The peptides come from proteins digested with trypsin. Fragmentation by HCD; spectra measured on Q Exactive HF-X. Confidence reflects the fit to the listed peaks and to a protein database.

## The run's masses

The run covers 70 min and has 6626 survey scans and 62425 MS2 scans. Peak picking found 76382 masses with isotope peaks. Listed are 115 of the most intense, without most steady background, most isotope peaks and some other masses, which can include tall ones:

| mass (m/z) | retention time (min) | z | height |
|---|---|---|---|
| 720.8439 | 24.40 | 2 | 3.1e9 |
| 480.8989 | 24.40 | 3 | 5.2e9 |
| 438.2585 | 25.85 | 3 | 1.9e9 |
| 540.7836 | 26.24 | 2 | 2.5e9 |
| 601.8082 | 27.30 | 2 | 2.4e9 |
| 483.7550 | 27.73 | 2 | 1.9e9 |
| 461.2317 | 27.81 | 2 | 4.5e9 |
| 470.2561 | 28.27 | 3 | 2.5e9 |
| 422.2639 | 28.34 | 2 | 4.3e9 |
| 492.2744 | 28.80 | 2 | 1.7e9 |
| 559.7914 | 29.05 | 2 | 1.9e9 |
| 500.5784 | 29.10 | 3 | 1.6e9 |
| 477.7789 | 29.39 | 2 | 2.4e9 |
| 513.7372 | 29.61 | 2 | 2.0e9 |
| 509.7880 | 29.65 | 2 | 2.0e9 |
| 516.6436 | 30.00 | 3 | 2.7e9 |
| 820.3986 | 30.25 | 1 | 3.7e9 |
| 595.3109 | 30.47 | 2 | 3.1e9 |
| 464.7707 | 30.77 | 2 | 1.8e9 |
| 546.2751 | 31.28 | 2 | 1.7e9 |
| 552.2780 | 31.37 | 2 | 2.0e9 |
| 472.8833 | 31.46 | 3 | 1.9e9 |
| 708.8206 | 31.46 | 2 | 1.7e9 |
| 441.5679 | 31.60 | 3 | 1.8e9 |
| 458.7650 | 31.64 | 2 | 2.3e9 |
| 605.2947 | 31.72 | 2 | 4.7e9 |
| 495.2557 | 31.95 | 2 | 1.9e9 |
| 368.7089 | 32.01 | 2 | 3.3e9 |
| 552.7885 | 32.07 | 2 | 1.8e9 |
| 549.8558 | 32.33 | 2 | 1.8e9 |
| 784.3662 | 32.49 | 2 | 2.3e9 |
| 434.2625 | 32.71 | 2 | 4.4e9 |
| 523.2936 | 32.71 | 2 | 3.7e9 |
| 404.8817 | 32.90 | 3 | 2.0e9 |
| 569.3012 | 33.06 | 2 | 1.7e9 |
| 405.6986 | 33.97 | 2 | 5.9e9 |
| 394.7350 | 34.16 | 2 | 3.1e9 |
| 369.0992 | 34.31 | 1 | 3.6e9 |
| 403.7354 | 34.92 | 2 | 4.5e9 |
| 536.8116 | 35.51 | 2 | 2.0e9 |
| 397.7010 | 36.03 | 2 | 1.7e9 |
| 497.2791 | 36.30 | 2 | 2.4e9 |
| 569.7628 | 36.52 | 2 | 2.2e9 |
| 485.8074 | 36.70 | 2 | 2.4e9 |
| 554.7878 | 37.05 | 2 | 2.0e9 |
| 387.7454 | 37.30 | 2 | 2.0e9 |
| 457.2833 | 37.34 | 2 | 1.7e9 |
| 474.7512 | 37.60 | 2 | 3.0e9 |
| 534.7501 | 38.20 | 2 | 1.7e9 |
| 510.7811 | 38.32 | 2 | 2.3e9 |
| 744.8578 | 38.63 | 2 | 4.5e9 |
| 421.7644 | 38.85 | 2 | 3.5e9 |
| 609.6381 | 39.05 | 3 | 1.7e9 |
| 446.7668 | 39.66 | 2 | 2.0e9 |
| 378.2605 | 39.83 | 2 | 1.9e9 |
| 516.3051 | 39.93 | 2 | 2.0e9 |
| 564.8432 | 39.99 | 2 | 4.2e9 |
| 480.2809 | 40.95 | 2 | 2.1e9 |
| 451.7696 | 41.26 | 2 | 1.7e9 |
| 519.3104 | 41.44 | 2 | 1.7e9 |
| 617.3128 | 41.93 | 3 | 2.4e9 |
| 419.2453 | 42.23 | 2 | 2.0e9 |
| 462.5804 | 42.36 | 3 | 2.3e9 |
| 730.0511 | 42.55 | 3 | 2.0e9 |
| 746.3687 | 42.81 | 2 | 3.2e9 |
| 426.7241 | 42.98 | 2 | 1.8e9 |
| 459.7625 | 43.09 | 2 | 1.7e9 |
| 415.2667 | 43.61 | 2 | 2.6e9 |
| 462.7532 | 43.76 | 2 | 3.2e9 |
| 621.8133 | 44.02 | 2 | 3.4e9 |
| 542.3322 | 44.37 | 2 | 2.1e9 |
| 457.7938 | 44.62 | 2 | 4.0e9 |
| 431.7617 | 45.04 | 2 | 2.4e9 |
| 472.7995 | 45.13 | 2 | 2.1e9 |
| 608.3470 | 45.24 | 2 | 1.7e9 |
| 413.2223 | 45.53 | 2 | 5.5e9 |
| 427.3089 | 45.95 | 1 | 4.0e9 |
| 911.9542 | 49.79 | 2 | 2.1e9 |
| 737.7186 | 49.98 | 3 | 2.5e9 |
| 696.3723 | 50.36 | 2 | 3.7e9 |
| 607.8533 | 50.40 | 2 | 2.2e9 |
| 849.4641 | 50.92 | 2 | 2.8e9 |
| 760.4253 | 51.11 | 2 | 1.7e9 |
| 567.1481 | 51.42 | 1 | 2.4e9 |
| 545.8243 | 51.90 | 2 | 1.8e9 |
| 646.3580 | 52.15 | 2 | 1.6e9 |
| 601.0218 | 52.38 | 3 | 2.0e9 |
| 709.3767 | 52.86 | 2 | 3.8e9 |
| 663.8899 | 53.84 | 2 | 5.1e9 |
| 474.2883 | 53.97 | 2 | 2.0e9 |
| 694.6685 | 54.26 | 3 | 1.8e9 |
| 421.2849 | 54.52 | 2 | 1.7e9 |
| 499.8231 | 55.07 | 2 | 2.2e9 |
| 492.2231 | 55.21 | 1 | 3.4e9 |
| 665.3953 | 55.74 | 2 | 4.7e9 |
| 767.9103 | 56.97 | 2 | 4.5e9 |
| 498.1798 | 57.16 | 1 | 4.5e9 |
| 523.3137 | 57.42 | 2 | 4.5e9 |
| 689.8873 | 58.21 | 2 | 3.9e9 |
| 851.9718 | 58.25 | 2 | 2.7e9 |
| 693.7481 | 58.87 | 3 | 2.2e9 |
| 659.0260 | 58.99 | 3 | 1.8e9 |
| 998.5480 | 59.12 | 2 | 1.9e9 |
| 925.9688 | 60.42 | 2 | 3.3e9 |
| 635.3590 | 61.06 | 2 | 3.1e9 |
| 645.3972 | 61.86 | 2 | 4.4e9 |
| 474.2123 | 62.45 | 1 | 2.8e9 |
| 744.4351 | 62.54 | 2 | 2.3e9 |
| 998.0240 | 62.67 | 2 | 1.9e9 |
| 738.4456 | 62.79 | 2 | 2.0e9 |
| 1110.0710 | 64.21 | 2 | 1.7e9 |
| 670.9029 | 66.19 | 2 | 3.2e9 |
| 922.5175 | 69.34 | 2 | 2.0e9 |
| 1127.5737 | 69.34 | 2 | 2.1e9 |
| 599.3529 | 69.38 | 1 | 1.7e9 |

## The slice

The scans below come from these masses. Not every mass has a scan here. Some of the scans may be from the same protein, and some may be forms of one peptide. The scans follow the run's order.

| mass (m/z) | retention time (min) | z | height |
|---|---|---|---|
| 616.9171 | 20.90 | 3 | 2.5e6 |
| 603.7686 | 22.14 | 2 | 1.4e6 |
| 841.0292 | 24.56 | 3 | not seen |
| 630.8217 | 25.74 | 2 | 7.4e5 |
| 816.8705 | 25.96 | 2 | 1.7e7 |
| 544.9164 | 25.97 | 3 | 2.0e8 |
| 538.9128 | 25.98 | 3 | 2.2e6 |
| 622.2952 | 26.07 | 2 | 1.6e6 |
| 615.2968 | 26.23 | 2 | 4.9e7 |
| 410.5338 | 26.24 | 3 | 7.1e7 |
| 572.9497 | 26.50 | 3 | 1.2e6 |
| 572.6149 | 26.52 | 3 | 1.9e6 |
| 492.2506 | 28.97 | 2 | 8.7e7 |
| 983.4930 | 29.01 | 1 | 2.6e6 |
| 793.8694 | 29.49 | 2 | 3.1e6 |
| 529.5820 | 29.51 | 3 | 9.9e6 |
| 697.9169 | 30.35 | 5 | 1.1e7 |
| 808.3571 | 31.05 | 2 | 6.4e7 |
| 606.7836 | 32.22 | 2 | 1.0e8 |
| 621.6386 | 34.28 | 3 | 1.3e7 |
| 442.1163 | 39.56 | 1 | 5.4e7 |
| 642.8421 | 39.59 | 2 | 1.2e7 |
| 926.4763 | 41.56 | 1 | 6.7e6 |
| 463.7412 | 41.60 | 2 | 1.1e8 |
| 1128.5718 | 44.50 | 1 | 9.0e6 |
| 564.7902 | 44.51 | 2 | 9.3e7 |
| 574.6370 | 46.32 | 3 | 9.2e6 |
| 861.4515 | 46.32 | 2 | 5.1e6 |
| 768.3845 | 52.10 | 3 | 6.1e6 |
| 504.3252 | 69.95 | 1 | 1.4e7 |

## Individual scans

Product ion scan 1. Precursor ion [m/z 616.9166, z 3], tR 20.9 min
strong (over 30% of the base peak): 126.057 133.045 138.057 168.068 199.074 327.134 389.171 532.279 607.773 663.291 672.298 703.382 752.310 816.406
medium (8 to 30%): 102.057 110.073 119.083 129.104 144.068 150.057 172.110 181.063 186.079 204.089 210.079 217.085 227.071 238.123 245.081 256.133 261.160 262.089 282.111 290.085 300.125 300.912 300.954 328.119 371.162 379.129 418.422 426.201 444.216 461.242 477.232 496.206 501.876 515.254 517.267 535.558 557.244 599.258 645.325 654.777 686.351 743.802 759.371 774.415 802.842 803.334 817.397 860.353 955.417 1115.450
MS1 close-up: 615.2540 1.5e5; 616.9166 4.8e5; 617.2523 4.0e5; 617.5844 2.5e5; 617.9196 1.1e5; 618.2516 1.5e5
Top hit: EDTC[Carbamidomethyl]ETC[Carbamidomethyl]HGNGAKPGTD
P(correct): 99%
Alternative assignments: none
Source protein: Chaperone protein DnaJ (dnaJ, A0AAW9K179)
Ions assigned: 102.06 a1, 110.07 imm(H), 133.05 imm(C(cam)), 217.09 a2, 227.07 b2-H2O, 238.12 internal-PGT-H2O, 245.08 b2, 256.13 internal-PGT, 328.12 b3-H2O, 371.16 y4-H2O, 389.17 y4, 477.23 y10++, 501.88 y14+++, 517.27 y5, 535.56 y15+++, 557.24 y11++, 599.26 y12-NH3++, 607.77 y12++, 645.33 y7, 663.29 y13-H2O++, 672.30 y13++, 743.80 y14-NH3++, 752.31 y14++, 759.37 y8, 802.84 y15++, 816.41 y9, 860.35 y16++

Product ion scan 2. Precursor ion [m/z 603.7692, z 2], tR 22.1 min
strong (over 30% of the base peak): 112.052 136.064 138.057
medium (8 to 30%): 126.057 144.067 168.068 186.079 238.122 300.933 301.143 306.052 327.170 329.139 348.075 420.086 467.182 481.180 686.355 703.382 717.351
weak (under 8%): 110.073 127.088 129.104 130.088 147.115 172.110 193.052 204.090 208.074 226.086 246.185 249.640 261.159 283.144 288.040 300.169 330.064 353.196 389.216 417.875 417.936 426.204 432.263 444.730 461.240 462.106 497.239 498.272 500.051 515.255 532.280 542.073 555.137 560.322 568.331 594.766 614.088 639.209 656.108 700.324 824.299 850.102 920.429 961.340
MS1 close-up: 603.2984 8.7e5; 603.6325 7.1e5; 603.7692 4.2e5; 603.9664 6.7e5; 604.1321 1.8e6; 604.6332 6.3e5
Top hit: C[Pyro-carbamidomethyl]PTC[Carbamidomethyl]HGAGHVK
P(correct): 35%
Alternative assignments: none
Source protein: Chaperone protein DnaJ (dnaJ, A0AAW9K179), if the peptide is right
Ions assigned: 110.07 imm(H), 129.10 y1-H2O, 130.09 y1-NH3, 147.12 y1, 246.19 y2, 353.20 y7++, 481.18 b9++, 568.33 y6, 594.77 prec-H2O++, 639.21 b5, 824.30 b8, 961.34 b9

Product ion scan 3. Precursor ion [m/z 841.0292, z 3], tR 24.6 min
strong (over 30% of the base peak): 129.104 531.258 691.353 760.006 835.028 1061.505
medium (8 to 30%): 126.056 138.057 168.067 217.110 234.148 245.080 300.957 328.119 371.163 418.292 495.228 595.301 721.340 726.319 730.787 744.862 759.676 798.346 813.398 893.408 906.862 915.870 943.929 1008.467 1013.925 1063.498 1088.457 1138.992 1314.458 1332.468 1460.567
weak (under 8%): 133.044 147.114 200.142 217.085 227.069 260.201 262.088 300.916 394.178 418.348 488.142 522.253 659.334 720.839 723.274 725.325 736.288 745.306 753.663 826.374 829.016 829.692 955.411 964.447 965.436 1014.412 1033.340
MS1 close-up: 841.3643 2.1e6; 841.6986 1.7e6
Relative to scan 1, this peptide measures about 672.34 Da heavier. Shared peaks include scan 1's b2. Moved by the same mass, divided by the ion's charge: scan 1's y4 to 1061.51 (y10 here), y10++ to 813.40 (y16++ here), y11++ to 893.41 (y17++ here), y12++ to 943.93 (y18++ here), y13++ to 1008.47 (y19++ here).
Top hit: EDTC[Carbamidomethyl]ETC[Carbamidomethyl]HGNGAKPGTDPVTC[Carbamidomethyl]SK
P(correct): 99%
Alternative assignments: none
Source protein: Chaperone protein DnaJ (dnaJ, A0AAW9K179)
Ions assigned: 129.10 y1-H2O, 133.04 imm(C(cam)), 147.11 y1, 200.14 internal-AK, 217.09 a2, 227.07 b2-H2O, 234.15 y2, 245.08 b2, 262.09 internal-TC[Carbamidomethyl], 328.12 b3-H2O, 394.18 y3, 488.14 b4-H2O, 495.23 y4, 522.25 y10-H2O++, 531.26 y10++, 595.30 y11++, 659.33 y13++, 691.35 y6, 730.79 b13++, 744.86 y15++, 813.40 y16++, 835.03 prec-H2O+++, 893.41 y17++, 906.86 b17-H2O++, 915.87 b17++, 943.93 y18++, 964.45 y9, 1008.47 y19++, 1013.93 b19++, 1033.34 b8, 1061.51 y10, 1088.46 y20++, 1138.99 y21++, 1314.46 b12-H2O, 1332.47 b12, 1460.57 b13

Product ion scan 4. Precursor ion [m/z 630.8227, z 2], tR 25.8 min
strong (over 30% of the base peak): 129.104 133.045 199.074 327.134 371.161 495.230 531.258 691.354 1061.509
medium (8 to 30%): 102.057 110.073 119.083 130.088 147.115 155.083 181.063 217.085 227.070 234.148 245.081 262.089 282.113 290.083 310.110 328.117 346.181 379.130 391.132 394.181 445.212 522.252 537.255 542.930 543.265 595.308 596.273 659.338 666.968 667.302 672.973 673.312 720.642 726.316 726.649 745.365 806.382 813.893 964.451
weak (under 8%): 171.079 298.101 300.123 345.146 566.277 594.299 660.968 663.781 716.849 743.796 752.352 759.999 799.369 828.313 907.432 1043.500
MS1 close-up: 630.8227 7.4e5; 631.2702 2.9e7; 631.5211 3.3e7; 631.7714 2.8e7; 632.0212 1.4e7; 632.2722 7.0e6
Relative to scan 3, the neutral mass is about 1260.43 Da lighter. The peaks in common include that scan's y2, y3, y4, y6, y9, y10, y10++ and y11++.
Top hit: AKPGTDPVTC[Carbamidomethyl]SK
P(correct): 99%
Alternative assignments: none
Source protein: Chaperone protein DnaJ (dnaJ, A0AAW9K179)
Ions assigned: 129.10 y1-H2O, 130.09 y1-NH3, 133.05 imm(C(cam)), 147.12 y1, 234.15 y2, 346.18 y6++, 371.16 internal-PGTD, 394.18 y3, 445.21 y8-H2O++, 495.23 y4, 522.25 y10-H2O++, 531.26 y10++, 594.30 y5, 595.31 y11++, 691.35 y6, 806.38 y7, 907.43 y8, 964.45 y9, 1043.50 y10-H2O, 1061.51 y10

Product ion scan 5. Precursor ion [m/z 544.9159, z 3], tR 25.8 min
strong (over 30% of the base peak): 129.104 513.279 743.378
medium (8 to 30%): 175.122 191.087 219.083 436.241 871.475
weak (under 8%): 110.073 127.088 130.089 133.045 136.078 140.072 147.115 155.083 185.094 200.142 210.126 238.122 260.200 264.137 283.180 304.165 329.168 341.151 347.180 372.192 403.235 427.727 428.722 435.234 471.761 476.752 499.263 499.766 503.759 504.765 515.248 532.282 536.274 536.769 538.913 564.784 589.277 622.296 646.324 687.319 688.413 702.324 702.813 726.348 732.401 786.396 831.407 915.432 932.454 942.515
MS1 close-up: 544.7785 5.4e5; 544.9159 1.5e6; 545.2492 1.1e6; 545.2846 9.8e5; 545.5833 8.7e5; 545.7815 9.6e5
Top hit: QTC[Carbamidomethyl]DVC[Carbamidomethyl]HGTGQEIK
P(correct): 90%
Alternative assignments: none
Source protein: Chaperone protein DnaJ (dnaJ, A0AAW9K179)
Ions assigned: 110.07 imm(H), 129.10 y1-H2O, 130.09 y1-NH3, 133.05 imm(C(cam)), 147.12 y1, 260.20 y2, 435.23 y8++, 515.25 y9++, 538.91 prec-H2O+++, 564.78 y10++, 622.30 y11++, 702.32 y12++, 732.40 y7

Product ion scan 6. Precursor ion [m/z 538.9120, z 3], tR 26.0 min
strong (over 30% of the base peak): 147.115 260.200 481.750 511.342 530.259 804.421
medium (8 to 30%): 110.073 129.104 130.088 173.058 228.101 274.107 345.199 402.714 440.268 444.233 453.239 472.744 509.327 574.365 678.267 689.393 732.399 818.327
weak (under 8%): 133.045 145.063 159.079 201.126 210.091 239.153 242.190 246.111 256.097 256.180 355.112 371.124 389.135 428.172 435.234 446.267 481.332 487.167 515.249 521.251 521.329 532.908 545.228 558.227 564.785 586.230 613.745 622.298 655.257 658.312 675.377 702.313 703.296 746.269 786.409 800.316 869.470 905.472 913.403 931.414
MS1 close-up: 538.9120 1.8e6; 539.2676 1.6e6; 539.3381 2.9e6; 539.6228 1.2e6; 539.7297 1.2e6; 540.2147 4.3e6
Relative to scan 5, the neutral mass is about 18.01 Da lighter. Shared peaks include that scan's y1, y2, y7, y8++, y9++, y10++, y11++ and y12++.
Top hit: QT[Dehydrated]C[Carbamidomethyl]DVC[Carbamidomethyl]HGTGQEIK
P(correct): 85%
Alternative assignments: none
Source protein: Chaperone protein DnaJ (dnaJ, A0AAW9K179)
Ions assigned: 110.07 imm(H), 129.10 y1-H2O, 130.09 y1-NH3, 133.05 imm(C(cam)), 147.12 y1, 242.19 y2-H2O, 260.20 y2, 355.11 b3-NH3, 435.23 y8++, 487.17 b4, 515.25 y9++, 532.91 prec-H2O+++, 564.79 y10++, 586.23 b5, 613.75 b11++, 622.30 y11++, 675.38 y6, 678.27 b12++, 702.31 y12++, 732.40 y7, 746.27 b6

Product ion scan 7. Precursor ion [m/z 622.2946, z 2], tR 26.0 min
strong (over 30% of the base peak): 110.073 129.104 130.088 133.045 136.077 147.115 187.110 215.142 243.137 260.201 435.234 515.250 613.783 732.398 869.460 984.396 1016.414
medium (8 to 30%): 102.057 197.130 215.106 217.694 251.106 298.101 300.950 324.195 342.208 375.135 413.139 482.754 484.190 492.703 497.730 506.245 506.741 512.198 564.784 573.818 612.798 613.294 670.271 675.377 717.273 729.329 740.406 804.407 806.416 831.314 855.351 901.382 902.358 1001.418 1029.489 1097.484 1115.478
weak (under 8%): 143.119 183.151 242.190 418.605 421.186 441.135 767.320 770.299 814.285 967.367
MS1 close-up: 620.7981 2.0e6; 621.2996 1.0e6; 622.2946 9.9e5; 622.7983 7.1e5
Relative to scan 5, this peptide measures about 389.15 Da lighter. Shared peaks include that scan's y1, y2, y7, y8++, y9++ and y10++.
Top hit: DVC[Carbamidomethyl]HGTGQEIK
P(correct): 90%
Alternative assignments: none
Source protein: Chaperone protein DnaJ (dnaJ, A0AAW9K179)
Ions assigned: 102.06 imm(E), 110.07 imm(H), 129.10 y1-H2O, 130.09 y1-NH3, 133.05 imm(C(cam)), 147.12 y1, 187.11 a2, 215.11 b2, 215.14 internal-EI-CO, 242.19 y2-H2O, 243.14 internal-EI, 260.20 y2, 298.10 internal-C[Carbamidomethyl]H, 375.14 b3, 435.23 y8++, 484.19 b9-NH3++, 492.70 b9++, 506.25 y9-H2O++, 506.74 y9-NH3++, 512.20 b4, 515.25 y9++, 564.78 y10++, 613.29 prec-H2O++, 613.78 prec-NH3++, 670.27 b6, 675.38 y6, 732.40 y7, 855.35 b8, 869.46 y8, 967.37 b9-NH3, 984.40 b9, 1029.49 y9, 1097.48 b10

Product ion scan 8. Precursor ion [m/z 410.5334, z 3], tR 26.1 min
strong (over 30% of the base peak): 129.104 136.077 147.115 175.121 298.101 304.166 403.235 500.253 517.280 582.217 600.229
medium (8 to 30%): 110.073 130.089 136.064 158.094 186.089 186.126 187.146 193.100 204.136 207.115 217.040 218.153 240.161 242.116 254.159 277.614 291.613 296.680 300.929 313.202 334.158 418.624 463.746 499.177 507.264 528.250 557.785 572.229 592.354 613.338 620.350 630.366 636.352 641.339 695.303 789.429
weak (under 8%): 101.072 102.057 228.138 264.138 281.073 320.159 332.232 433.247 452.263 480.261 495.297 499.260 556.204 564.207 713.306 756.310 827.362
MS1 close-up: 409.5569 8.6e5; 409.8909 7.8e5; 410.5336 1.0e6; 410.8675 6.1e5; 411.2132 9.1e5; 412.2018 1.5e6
Top hit: C[Carbamidomethyl]HGSGTLNVER
P(correct): 99%
Alternative assignments: none
Source protein: Chaperone protein DnaJ (dnaJ, A0AAW9K179)
Ions assigned: 102.06 imm(E), 110.07 imm(H), 158.09 y1-NH3, 175.12 y1, 228.14 internal-LN, 291.61 b6-H2O++, 298.10 b2, 304.17 y2, 403.24 y3, 499.18 b5, 500.25 y4-NH3, 517.28 y4, 572.23 a6, 582.22 b6-H2O, 600.23 b6, 613.34 y5-NH3, 630.37 y5, 695.30 b7-H2O, 827.36 b8
Another precursor seems to contribute: GVRPPEPYKGK (3+, m/z 409.91): 147.12 y1, 204.14 y2, 313.20 b3, 332.23 y3, 495.30 y4, 592.35 y5, 636.35 b6

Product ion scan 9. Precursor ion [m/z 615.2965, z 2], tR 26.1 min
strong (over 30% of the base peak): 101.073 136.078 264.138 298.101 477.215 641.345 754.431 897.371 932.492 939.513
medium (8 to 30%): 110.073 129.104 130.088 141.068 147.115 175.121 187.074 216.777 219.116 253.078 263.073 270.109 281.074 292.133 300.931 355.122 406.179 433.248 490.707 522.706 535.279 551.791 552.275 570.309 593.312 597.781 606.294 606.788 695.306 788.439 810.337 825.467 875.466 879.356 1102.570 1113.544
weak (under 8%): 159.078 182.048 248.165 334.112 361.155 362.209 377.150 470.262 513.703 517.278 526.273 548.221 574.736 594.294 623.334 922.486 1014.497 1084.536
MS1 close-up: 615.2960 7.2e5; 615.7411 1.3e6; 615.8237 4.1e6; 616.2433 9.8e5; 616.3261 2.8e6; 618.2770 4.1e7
The same neutral mass as scan 8, at another charge and at about the same time. Shared peaks include that scan's b2, y1 and y4.
Top hit: C[Carbamidomethyl]HGSGTLNVER
P(correct): 99%
Alternative assignments: none
Source protein: Chaperone protein DnaJ (dnaJ, A0AAW9K179)
Ions assigned: 110.07 imm(H), 175.12 y1, 270.11 a2, 298.10 b2, 355.12 b3, 517.28 y4, 526.27 y10-H2O++, 535.28 y10++, 606.29 prec-H2O++, 606.79 prec-NH3++, 695.31 b7-H2O, 788.44 y7, 810.34 b8-NH3, 875.47 y8, 932.49 y9

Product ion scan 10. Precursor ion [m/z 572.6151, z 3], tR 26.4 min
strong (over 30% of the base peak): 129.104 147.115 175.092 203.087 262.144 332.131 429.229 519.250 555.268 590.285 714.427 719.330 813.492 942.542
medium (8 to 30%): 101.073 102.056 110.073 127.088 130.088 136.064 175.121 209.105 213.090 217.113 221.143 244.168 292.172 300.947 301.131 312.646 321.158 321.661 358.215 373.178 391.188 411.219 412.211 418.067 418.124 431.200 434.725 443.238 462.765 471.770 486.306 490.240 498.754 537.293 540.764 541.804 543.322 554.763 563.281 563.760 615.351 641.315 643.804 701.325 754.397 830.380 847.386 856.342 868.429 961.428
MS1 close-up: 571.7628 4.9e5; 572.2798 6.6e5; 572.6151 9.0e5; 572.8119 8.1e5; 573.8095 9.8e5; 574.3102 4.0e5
Top hit: KYHPDINQEAGAEDK selected as M+1
P(correct): 99%
Alternative assignments: none
Source protein: Chaperone protein DnaJ (dnaJ, A0AAW9K179)
Ions assigned: 101.07 imm(Q), 102.06 imm(E), 110.07 imm(H), 129.10 y1-H2O, 130.09 y1-NH3, 147.12 y1, 213.09 internal-PD, 262.14 y2, 292.17 b2, 301.13 internal-YH, 312.65 b5-NH3++, 321.16 b5++, 321.66 b5++ iso1, 373.18 y3-H2O, 391.19 y3, 411.22 b3-H2O, 429.23 b3, 434.73 b7++, 490.24 b8-NH3++, 498.75 b8++, 519.25 y5, 554.76 b9-NH3++, 555.27 b9-NH3++ iso1, 563.28 b9++, 590.29 y6, 641.32 b5, 643.80 y12++, 701.33 y7-H2O, 719.33 y7, 754.40 b6, 847.39 y8, 868.43 b7, 961.43 y9

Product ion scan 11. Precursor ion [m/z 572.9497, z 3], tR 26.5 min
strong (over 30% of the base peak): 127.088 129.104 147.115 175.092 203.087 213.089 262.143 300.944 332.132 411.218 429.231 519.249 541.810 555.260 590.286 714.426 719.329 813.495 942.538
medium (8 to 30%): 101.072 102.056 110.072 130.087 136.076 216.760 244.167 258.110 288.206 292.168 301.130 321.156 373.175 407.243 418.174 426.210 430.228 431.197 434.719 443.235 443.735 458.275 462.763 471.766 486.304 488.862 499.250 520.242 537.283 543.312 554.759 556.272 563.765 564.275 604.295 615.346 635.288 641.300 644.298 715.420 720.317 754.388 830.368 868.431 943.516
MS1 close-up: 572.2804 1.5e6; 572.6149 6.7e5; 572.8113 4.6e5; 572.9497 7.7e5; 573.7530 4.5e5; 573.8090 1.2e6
Top hit: KYHPDINQEAGAEDK selected as M+2
P(correct): 95%
Alternative assignments: none
Source protein: Chaperone protein DnaJ (dnaJ, A0AAW9K179)
Ions assigned: 101.07 imm(Q), 102.06 imm(E), 110.07 imm(H), 129.10 y1-H2O, 130.09 y1-NH3, 136.08 imm(Y), 147.12 y1, 258.11 internal-EAG, 262.14 y2, 292.17 b2, 321.16 b5++, 373.18 y3-H2O, 411.22 b3-H2O, 426.21 b7-NH3++, 429.23 b3, 434.72 b7++, 519.25 y5, 554.76 b9-NH3++, 555.26 b9-NH3++ iso1, 590.29 y6, 635.29 y12-NH3++, 641.30 b5, 719.33 y7, 754.39 b6, 830.37 y8-NH3, 868.43 b7

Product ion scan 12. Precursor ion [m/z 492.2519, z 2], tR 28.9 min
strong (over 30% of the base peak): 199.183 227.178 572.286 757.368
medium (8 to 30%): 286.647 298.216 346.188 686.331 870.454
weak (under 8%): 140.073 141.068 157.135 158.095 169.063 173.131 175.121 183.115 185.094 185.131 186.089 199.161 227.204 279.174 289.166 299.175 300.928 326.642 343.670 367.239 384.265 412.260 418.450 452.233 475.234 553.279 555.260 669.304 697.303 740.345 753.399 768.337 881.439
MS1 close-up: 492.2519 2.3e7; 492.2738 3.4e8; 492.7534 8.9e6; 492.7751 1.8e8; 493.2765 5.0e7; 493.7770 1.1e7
Top hit: ETSITYNR
P(correct): 90%
Alternative assignments: none
Source protein: Chaperone protein DnaJ (dnaJ, A0AAW9K179)
Ions assigned: 158.10 y1-NH3, 175.12 y1, 289.17 y2, 452.23 y3, 553.28 y4, 753.40 y6
Another precursor seems to contribute: IIANPEGNR (2+, m/z 492.27): 227.18 b2, 298.22 b3, 346.19 y3, 412.26 b4, 475.23 y4, 572.29 y5, 686.33 y6, 757.37 y7, 870.45 y8

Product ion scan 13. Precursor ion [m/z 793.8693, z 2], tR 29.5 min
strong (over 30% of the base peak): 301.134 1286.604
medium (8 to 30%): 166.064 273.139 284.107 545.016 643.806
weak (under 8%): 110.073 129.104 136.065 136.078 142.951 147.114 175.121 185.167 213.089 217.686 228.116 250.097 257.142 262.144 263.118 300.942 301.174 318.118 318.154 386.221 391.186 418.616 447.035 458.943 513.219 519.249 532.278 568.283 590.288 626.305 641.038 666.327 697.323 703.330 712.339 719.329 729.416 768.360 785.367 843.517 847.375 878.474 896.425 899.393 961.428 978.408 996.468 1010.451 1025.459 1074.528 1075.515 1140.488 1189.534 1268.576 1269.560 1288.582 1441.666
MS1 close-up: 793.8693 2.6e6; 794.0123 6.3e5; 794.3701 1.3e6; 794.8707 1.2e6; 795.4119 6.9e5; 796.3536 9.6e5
Top hit: YHPDINQEAGAEDK
P(correct): 99%
Alternative assignments: none
Source protein: Chaperone protein DnaJ (dnaJ, A0AAW9K179)
Ions assigned: 110.07 imm(H), 129.10 y1-H2O, 136.08 imm(Y), 147.11 y1, 213.09 internal-PD, 262.14 y2, 273.14 a2, 301.13 b2, 391.19 y3, 513.22 b4, 519.25 y5, 568.28 internal-PDINQ, 590.29 y6, 626.31 b5, 643.81 y12++, 697.32 internal-PDINQE, 703.33 y13-H2O++, 712.34 y13++, 719.33 y7, 785.37 prec-NH3++, 847.38 y8, 961.43 y9, 1074.53 y10, 1189.53 y11, 1268.58 y12-H2O, 1269.56 y12-NH3, 1286.60 y12

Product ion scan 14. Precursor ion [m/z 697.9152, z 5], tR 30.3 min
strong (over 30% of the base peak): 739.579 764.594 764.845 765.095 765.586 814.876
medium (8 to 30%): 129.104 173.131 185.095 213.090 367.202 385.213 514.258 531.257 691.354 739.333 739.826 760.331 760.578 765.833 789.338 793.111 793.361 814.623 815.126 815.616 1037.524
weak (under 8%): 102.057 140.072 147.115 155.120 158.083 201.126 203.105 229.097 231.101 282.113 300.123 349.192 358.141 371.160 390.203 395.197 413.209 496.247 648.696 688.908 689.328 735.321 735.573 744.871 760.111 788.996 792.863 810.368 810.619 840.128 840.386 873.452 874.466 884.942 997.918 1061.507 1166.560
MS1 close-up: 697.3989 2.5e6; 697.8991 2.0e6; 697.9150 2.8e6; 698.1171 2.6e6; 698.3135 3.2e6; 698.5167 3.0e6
Against scan 3, this peptide measures about 964.47 Da heavier. Shared peaks include that scan's y1, y6, y10, y10++ and y15++.
Top hit: ETSITYNREDTC[Carbamidomethyl]ETC[Carbamidomethyl]HGNGAKPGTDPVTC[Carbamidomethyl]SK
P(correct): 60%
Alternative assignments: none
Source protein: Chaperone protein DnaJ (dnaJ, A0AAW9K179), if the peptide is right
Ions assigned: 102.06 a1, 129.10 y1-H2O, 147.12 y1, 203.11 a2, 213.09 b2-H2O, 231.10 b2, 300.12 b3-H2O, 413.21 b4-H2O, 514.26 b5-H2O, 531.26 y10++, 691.35 y6, 744.87 y15++, 1061.51 y10

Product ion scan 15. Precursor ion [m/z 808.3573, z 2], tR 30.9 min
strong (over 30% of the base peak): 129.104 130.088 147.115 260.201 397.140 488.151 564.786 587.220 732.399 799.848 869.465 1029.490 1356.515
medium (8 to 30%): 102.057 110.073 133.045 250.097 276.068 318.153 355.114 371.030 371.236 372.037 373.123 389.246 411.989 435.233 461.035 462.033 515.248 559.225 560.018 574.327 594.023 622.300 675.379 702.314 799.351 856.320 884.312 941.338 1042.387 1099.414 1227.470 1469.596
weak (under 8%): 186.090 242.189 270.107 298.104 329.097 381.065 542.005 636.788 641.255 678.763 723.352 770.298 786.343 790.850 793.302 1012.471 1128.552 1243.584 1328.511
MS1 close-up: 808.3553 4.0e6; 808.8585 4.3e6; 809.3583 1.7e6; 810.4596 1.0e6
Compared with scan 5, the neutral mass is about 17.03 Da lighter. Recurring here: that scan's y1, y2, y7, y8++, y9++, y10++, y11++ and y12++.
Top hit: [Gln->pyro-Glu]-QTC[Carbamidomethyl]DVC[Carbamidomethyl]HGTGQEIK
P(correct): 99%
Alternative assignments: none
Source protein: Chaperone protein DnaJ (dnaJ, A0AAW9K179)
Ions assigned: 102.06 imm(E), 110.07 imm(H), 129.10 y1-H2O, 130.09 y1-NH3, 133.05 imm(C(cam)), 147.12 y1, 186.09 internal-GQ, 242.19 y2-H2O, 260.20 y2, 270.11 internal-C[Carbamidomethyl]H-CO, 276.07 internal-C[Carbamidomethyl]D, 298.10 internal-C[Carbamidomethyl]H, 355.11 b3-H2O, 371.24 y3-H2O, 373.12 b3, 389.25 y3, 435.23 y8++, 488.15 b4, 515.25 y9++, 559.23 a5, 564.79 y10++, 574.33 y5, 587.22 b5, 622.30 y11++, 675.38 y6, 678.76 b12++, 702.31 y12++, 732.40 y7, 799.35 prec-H2O++, 799.85 prec-NH3++, 856.32 a7, 869.47 y8, 884.31 b7, 941.34 b8, 1012.47 y9-NH3, 1029.49 y9, 1042.39 b9, 1099.41 b10, 1128.55 y10, 1227.47 b11, 1243.58 y11, 1328.51 a12, 1356.52 b12, 1469.60 b13

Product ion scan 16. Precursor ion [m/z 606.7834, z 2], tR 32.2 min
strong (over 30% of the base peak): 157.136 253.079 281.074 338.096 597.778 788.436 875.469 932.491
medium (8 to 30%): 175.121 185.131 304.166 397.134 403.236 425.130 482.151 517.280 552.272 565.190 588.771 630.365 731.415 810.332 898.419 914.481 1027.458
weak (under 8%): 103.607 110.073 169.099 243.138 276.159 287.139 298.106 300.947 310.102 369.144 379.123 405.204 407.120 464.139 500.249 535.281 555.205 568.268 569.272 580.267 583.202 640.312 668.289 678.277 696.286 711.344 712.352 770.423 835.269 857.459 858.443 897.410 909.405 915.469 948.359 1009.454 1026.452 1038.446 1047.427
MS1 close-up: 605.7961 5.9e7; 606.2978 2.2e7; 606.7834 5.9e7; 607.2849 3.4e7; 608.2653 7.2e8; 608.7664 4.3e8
Relative to scan 8, the neutral mass is about 17.03 Da lighter. The peaks in common include scan 8's y1, y2, y3, y4 and y5. Shifted by that mass: scan 8's b2 to 281.07, b5 to 482.15, b6 to 583.20, b8 to 810.33.
Top hit: C[Pyro-carbamidomethyl]HGSGTLNVER
P(correct): 90%
Alternative assignments: none
Source protein: Chaperone protein DnaJ (dnaJ, A0AAW9K179)
Ions assigned: 110.07 imm(H), 175.12 y1, 253.08 a2, 281.07 b2, 287.14 y2-NH3, 304.17 y2, 310.10 a3, 338.10 b3, 397.13 a4, 403.24 y3, 407.12 b4-H2O, 425.13 b4, 464.14 b5-H2O, 482.15 b5, 500.25 y4-NH3, 517.28 y4, 535.28 y10++, 555.21 a6, 565.19 b6-H2O, 583.20 b6, 597.78 prec-H2O++, 630.37 y5, 668.29 a7, 678.28 b7-H2O, 696.29 b7, 731.42 y6, 770.42 y7-H2O, 788.44 y7, 810.33 b8, 857.46 y8-H2O, 858.44 y8-NH3, 875.47 y8, 909.41 b9, 914.48 y9-H2O, 915.47 y9-NH3, 932.49 y9, 1038.45 b10

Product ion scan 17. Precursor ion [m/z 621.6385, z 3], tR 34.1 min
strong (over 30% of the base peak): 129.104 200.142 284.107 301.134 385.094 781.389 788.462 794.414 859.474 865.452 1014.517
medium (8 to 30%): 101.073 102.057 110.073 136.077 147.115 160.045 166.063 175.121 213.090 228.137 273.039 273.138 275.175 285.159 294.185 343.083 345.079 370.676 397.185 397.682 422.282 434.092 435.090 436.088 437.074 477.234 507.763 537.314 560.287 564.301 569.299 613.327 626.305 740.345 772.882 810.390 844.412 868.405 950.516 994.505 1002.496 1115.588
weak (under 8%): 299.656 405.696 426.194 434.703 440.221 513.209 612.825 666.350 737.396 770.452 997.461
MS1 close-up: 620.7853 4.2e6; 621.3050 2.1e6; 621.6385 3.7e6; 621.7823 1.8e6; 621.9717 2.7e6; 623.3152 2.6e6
Top hit: YHPDINQEAGAEDKFK selected as M+1
P(correct): 99%
Alternative assignments: none
Source protein: Chaperone protein DnaJ (dnaJ, A0AAW9K179)
Ions assigned: 101.07 imm(Q), 102.06 imm(E), 110.07 imm(H), 129.10 y1-H2O, 136.08 imm(Y), 147.12 y1, 273.14 a2, 294.19 y2, 301.13 b2, 370.68 b6++, 422.28 y3, 426.19 b7-NH3++, 434.70 b7++, 440.22 internal-PDIN, 513.21 b4, 537.31 y4, 626.31 b5, 666.35 y5, 737.40 y6, 740.35 b6, 772.88 y14-NH3++, 781.39 y14++, 794.41 y7, 865.45 y8, 868.41 b7, 994.51 y9, 997.46 b8

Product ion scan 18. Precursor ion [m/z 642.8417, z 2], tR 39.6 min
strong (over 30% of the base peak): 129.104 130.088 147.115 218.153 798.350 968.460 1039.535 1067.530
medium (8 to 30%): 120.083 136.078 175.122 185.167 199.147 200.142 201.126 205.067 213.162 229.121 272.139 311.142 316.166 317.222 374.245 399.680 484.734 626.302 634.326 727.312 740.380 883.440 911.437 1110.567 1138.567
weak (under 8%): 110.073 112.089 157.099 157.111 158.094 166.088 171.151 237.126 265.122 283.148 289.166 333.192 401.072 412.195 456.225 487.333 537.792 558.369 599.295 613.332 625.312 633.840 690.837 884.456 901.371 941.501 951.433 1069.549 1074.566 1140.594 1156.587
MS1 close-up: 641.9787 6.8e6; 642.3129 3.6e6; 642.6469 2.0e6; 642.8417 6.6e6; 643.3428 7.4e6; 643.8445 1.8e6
Top hit: RDYYEALGVAK
P(correct): 99%
Alternative assignments: none
Source protein: Chaperone protein DnaJ (dnaJ, A0AAW9K179)
Ions assigned: 112.09 imm(R-NH3), 129.10 y1-H2O, 130.09 y1-NH3, 136.08 imm(Y), 147.12 y1, 157.10 internal-GV, 200.14 y2-H2O, 201.13 y2-NH3, 218.15 y2, 272.14 b2, 317.22 y3, 374.25 y4, 399.68 b6++, 456.23 b7++, 484.73 b8++, 487.33 y5, 558.37 y6, 633.84 prec-H2O++, 634.33 prec-NH3++, 727.31 b5, 798.35 b6, 883.44 a7, 911.44 b7, 951.43 b8-NH3, 968.46 b8, 1039.54 a9, 1067.53 b9, 1110.57 y10-H2O, 1138.57 b10

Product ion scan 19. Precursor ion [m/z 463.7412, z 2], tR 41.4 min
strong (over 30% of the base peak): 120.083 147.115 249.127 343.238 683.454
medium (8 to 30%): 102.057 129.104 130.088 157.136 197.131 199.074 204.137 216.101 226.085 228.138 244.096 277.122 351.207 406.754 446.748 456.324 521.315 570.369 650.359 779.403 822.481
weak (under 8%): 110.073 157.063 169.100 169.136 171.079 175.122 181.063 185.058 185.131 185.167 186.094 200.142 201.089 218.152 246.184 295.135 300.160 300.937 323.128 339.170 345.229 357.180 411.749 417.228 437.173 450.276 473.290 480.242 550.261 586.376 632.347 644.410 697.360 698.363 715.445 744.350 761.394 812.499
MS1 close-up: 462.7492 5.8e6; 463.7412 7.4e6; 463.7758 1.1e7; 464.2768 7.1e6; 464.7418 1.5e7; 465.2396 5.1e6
Top hit: FEEAVFGK
P(correct): 99%
Alternative assignments: none
Source protein: Chaperone protein DnaJ (dnaJ, A0AAW9K179)
Ions assigned: 102.06 imm(E), 120.08 imm(F), 129.10 y1-H2O, 130.09 y1-NH3, 147.12 y1, 201.09 internal-EA, 204.14 y2, 249.13 a2, 277.12 b2, 300.16 internal-EAV, 351.21 y3, 450.28 y4, 521.32 y5, 632.35 y6-H2O, 650.36 y6, 761.39 y7-H2O, 779.40 y7
Another precursor seems to contribute: NELNIPVK (2+, m/z 463.78): 244.10 b2, 246.18 y2, 343.24 y3, 357.18 b3, 456.32 y4, 570.37 y5, 683.45 y6, 812.50 y7

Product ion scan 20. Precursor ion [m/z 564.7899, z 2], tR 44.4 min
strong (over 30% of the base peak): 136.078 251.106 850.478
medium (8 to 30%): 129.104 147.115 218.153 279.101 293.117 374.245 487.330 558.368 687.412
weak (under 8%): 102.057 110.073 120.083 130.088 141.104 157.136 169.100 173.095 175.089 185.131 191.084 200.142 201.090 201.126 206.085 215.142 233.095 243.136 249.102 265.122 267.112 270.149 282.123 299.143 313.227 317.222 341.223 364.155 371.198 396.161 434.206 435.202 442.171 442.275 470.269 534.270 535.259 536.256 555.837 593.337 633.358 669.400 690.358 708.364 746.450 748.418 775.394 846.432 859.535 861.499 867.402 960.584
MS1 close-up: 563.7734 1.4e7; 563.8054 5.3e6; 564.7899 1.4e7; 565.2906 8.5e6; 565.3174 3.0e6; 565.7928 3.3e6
Relative to scan 18, the neutral mass is about 156.10 Da lighter. Recurring here: that scan's y1, y2, y3, y4, y5 and y6.
Top hit: DYYEALGVAK
P(correct): 99%
Alternative assignments: none
Source protein: Chaperone protein DnaJ (dnaJ, A0AAW9K179)
Ions assigned: 102.06 imm(E), 129.10 y1-H2O, 130.09 y1-NH3, 136.08 imm(Y), 147.12 y1, 157.14 internal-AL-CO, 173.10 internal-EA-CO, 185.13 internal-AL, 200.14 y2-H2O, 201.09 internal-EA, 201.13 y2-NH3, 218.15 y2, 251.11 a2, 265.12 internal-YE-CO, 279.10 b2, 293.12 internal-YE, 317.22 y3, 341.22 internal-ALGV, 364.16 internal-YEA, 371.20 internal-EALG, 374.25 y4, 442.17 b3, 487.33 y5, 558.37 y6, 669.40 y7-H2O, 687.41 y7, 850.48 y8

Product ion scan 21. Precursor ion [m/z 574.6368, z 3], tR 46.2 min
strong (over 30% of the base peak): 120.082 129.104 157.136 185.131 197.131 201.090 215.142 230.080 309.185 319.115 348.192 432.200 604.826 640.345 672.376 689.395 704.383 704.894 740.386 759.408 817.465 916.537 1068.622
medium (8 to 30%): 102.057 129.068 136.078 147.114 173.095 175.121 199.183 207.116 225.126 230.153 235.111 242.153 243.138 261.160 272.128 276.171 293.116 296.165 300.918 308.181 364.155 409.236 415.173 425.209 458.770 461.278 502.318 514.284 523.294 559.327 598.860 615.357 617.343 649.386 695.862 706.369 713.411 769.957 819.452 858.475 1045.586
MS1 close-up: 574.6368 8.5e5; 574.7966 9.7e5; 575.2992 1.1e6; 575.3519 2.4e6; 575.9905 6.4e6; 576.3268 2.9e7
Top hit: EIAEAYEVLSDAQKR
P(correct): 99%
Alternative assignments: none
Source protein: Chaperone protein DnaJ (dnaJ, A0AAW9K179)
Ions assigned: 102.06 a1, 136.08 imm(Y), 175.12 y1, 215.14 a2, 225.13 b2-H2O, 243.14 b2, 272.13 internal-AEA, 296.17 b3-H2O, 364.16 internal-EAY, 409.24 y7++, 425.21 b4-H2O, 458.77 y8++, 502.32 y4, 514.28 y9-H2O++, 523.29 y9++, 604.83 y10++, 617.34 y5, 640.35 y11++, 695.86 y12-H2O++, 704.38 y6, 740.39 y13++, 817.47 y7, 916.54 y8, 1045.59 y9

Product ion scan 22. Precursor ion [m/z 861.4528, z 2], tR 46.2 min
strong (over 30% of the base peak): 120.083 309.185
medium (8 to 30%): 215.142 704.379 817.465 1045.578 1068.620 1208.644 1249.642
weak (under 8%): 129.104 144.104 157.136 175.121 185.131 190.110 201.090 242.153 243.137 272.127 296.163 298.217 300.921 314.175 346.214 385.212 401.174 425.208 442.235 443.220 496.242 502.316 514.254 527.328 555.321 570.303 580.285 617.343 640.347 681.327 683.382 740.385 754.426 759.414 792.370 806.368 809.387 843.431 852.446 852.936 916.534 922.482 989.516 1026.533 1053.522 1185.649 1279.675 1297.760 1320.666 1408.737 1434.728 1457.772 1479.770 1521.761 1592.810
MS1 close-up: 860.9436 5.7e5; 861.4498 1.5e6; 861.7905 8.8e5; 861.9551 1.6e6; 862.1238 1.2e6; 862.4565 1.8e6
The same neutral mass as scan 21, in a different charge state and at about the same time. The peaks in common include scan 21's y4, y5, y6, y7, y8, y9, y11++ and y13++.
Top hit: EIAEAYEVLSDAQKR
P(correct): 99%
Alternative assignments: none
Source protein: Chaperone protein DnaJ (dnaJ, A0AAW9K179)
Ions assigned: 175.12 y1, 215.14 a2, 243.14 b2, 272.13 internal-AEA, 296.16 b3-H2O, 314.18 b3, 385.21 internal-IAEA, 425.21 b4-H2O, 443.22 b4, 496.24 b5-H2O, 502.32 y4, 514.25 b5, 617.34 y5, 640.35 y11++, 704.38 y6, 740.39 y13++, 806.37 b7, 817.47 y7, 852.45 prec-H2O++, 852.94 prec-NH3++, 916.53 y8, 1045.58 y9, 1208.64 y10, 1279.68 y11, 1408.74 y12, 1479.77 y13
Another precursor seems to contribute: ALIQTKPLVSGPLETR (2+, m/z 862.02): 185.13 b2, 298.22 b3, 527.33 b5, 759.41 y7, 1068.62 y10, 1297.76 y12

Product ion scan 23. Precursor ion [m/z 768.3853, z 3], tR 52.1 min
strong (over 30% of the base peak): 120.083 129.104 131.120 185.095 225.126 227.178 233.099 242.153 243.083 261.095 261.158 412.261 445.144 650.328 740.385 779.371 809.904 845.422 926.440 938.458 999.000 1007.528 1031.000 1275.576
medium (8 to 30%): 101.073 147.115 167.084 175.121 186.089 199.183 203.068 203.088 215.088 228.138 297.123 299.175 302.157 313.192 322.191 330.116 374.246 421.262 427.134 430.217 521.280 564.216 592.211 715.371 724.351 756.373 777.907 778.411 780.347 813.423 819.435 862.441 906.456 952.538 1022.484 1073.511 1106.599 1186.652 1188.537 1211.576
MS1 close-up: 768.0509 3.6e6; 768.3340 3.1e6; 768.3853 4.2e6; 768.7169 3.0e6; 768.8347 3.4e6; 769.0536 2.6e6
Top hit: LQGQGEAGM[Oxidation]NGGPHGDLFVVFR selected as M+1
P(correct): 90%
Alternative assignments: none
Source protein: Chaperone protein DnaJ (dnaJ, A0AAW9K179)
Ions assigned: 101.07 imm(Q), 120.08 imm(F), 175.12 y1, 225.13 b2-NH3, 242.15 b2, 299.18 b3, 322.19 y2, 421.26 y3, 777.91 y15-CH4SO++, 778.41 y15-CH4SO++ iso1, 809.90 y15++, 813.42 y16-CH4SO++, 845.42 y16++, 906.46 y18-CH4SO++, 938.46 y18++, 952.54 y8, 999.00 y20-CH4SO++, 1022.48 y20-NH3++, 1031.00 y20++, 1186.65 y10

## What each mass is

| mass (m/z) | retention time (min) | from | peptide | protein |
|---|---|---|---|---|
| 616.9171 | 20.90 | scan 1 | EDTC[Carbamidomethyl]ETC[Carbamidomethyl]HGNGAKPGTD | dnaJ |
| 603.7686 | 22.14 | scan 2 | C[Pyro-carbamidomethyl]PTC[Carbamidomethyl]HGAGHVK (only a guess) | dnaJ, if the peptide is right |
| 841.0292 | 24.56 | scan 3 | EDTC[Carbamidomethyl]ETC[Carbamidomethyl]HGNGAKPGTDPVTC[Carbamidomethyl]SK | dnaJ |
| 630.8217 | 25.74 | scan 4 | AKPGTDPVTC[Carbamidomethyl]SK | dnaJ |
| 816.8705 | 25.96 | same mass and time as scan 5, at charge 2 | QTC[Carbamidomethyl]DVC[Carbamidomethyl]HGTGQEIK | dnaJ |
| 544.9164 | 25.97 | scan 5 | QTC[Carbamidomethyl]DVC[Carbamidomethyl]HGTGQEIK | dnaJ |
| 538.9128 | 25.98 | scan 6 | QT[Dehydrated]C[Carbamidomethyl]DVC[Carbamidomethyl]HGTGQEIK | dnaJ |
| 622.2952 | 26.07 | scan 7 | DVC[Carbamidomethyl]HGTGQEIK | dnaJ |
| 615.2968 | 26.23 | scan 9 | C[Carbamidomethyl]HGSGTLNVER | dnaJ |
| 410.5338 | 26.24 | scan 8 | C[Carbamidomethyl]HGSGTLNVER | dnaJ |
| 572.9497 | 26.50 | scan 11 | KYHPDINQEAGAEDK selected as M+2 | dnaJ |
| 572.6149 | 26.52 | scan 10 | KYHPDINQEAGAEDK selected as M+1 | dnaJ |
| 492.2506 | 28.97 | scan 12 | ETSITYNR | dnaJ |
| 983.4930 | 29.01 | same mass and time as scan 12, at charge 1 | ETSITYNR | dnaJ |
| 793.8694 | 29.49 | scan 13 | YHPDINQEAGAEDK | dnaJ |
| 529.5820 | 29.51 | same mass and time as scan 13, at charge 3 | YHPDINQEAGAEDK | dnaJ |
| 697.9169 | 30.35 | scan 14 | ETSITYNREDTC[Carbamidomethyl]ETC[Carbamidomethyl]HGNGAKPGTDPVTC[Carbamidomethyl]SK (uncertain) | dnaJ, if the peptide is right |
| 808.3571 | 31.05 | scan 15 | [Gln->pyro-Glu]-QTC[Carbamidomethyl]DVC[Carbamidomethyl]HGTGQEIK | dnaJ |
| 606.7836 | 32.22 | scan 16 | C[Pyro-carbamidomethyl]HGSGTLNVER | dnaJ |
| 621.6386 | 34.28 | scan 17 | YHPDINQEAGAEDKFK selected as M+1 | dnaJ |
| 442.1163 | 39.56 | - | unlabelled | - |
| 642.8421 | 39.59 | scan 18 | RDYYEALGVAK | dnaJ |
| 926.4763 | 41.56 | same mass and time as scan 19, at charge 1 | FEEAVFGK | dnaJ |
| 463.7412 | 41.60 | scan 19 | FEEAVFGK | dnaJ |
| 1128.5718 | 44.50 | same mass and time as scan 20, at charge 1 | DYYEALGVAK | dnaJ |
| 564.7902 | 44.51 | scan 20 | DYYEALGVAK | dnaJ |
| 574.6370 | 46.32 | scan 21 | EIAEAYEVLSDAQKR | dnaJ |
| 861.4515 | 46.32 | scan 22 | EIAEAYEVLSDAQKR | dnaJ |
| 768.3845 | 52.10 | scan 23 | LQGQGEAGM[Oxidation]NGGPHGDLFVVFR selected as M+1 | dnaJ |
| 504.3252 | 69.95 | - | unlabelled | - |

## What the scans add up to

- Scans 1, 3, 4, 5, 6, 7, 8, 9, 10, 11, 12, 13, 15, 16, 17, 18, 19, 20, 21, 22 and 23: 15 peptides of Chaperone protein DnaJ (dnaJ, A0AAW9K179). These scans cover residues 4-14, 31-62, 135-184, 195-208 and 242-263 of its 390 residues. Scans 2 and 14 may belong here too.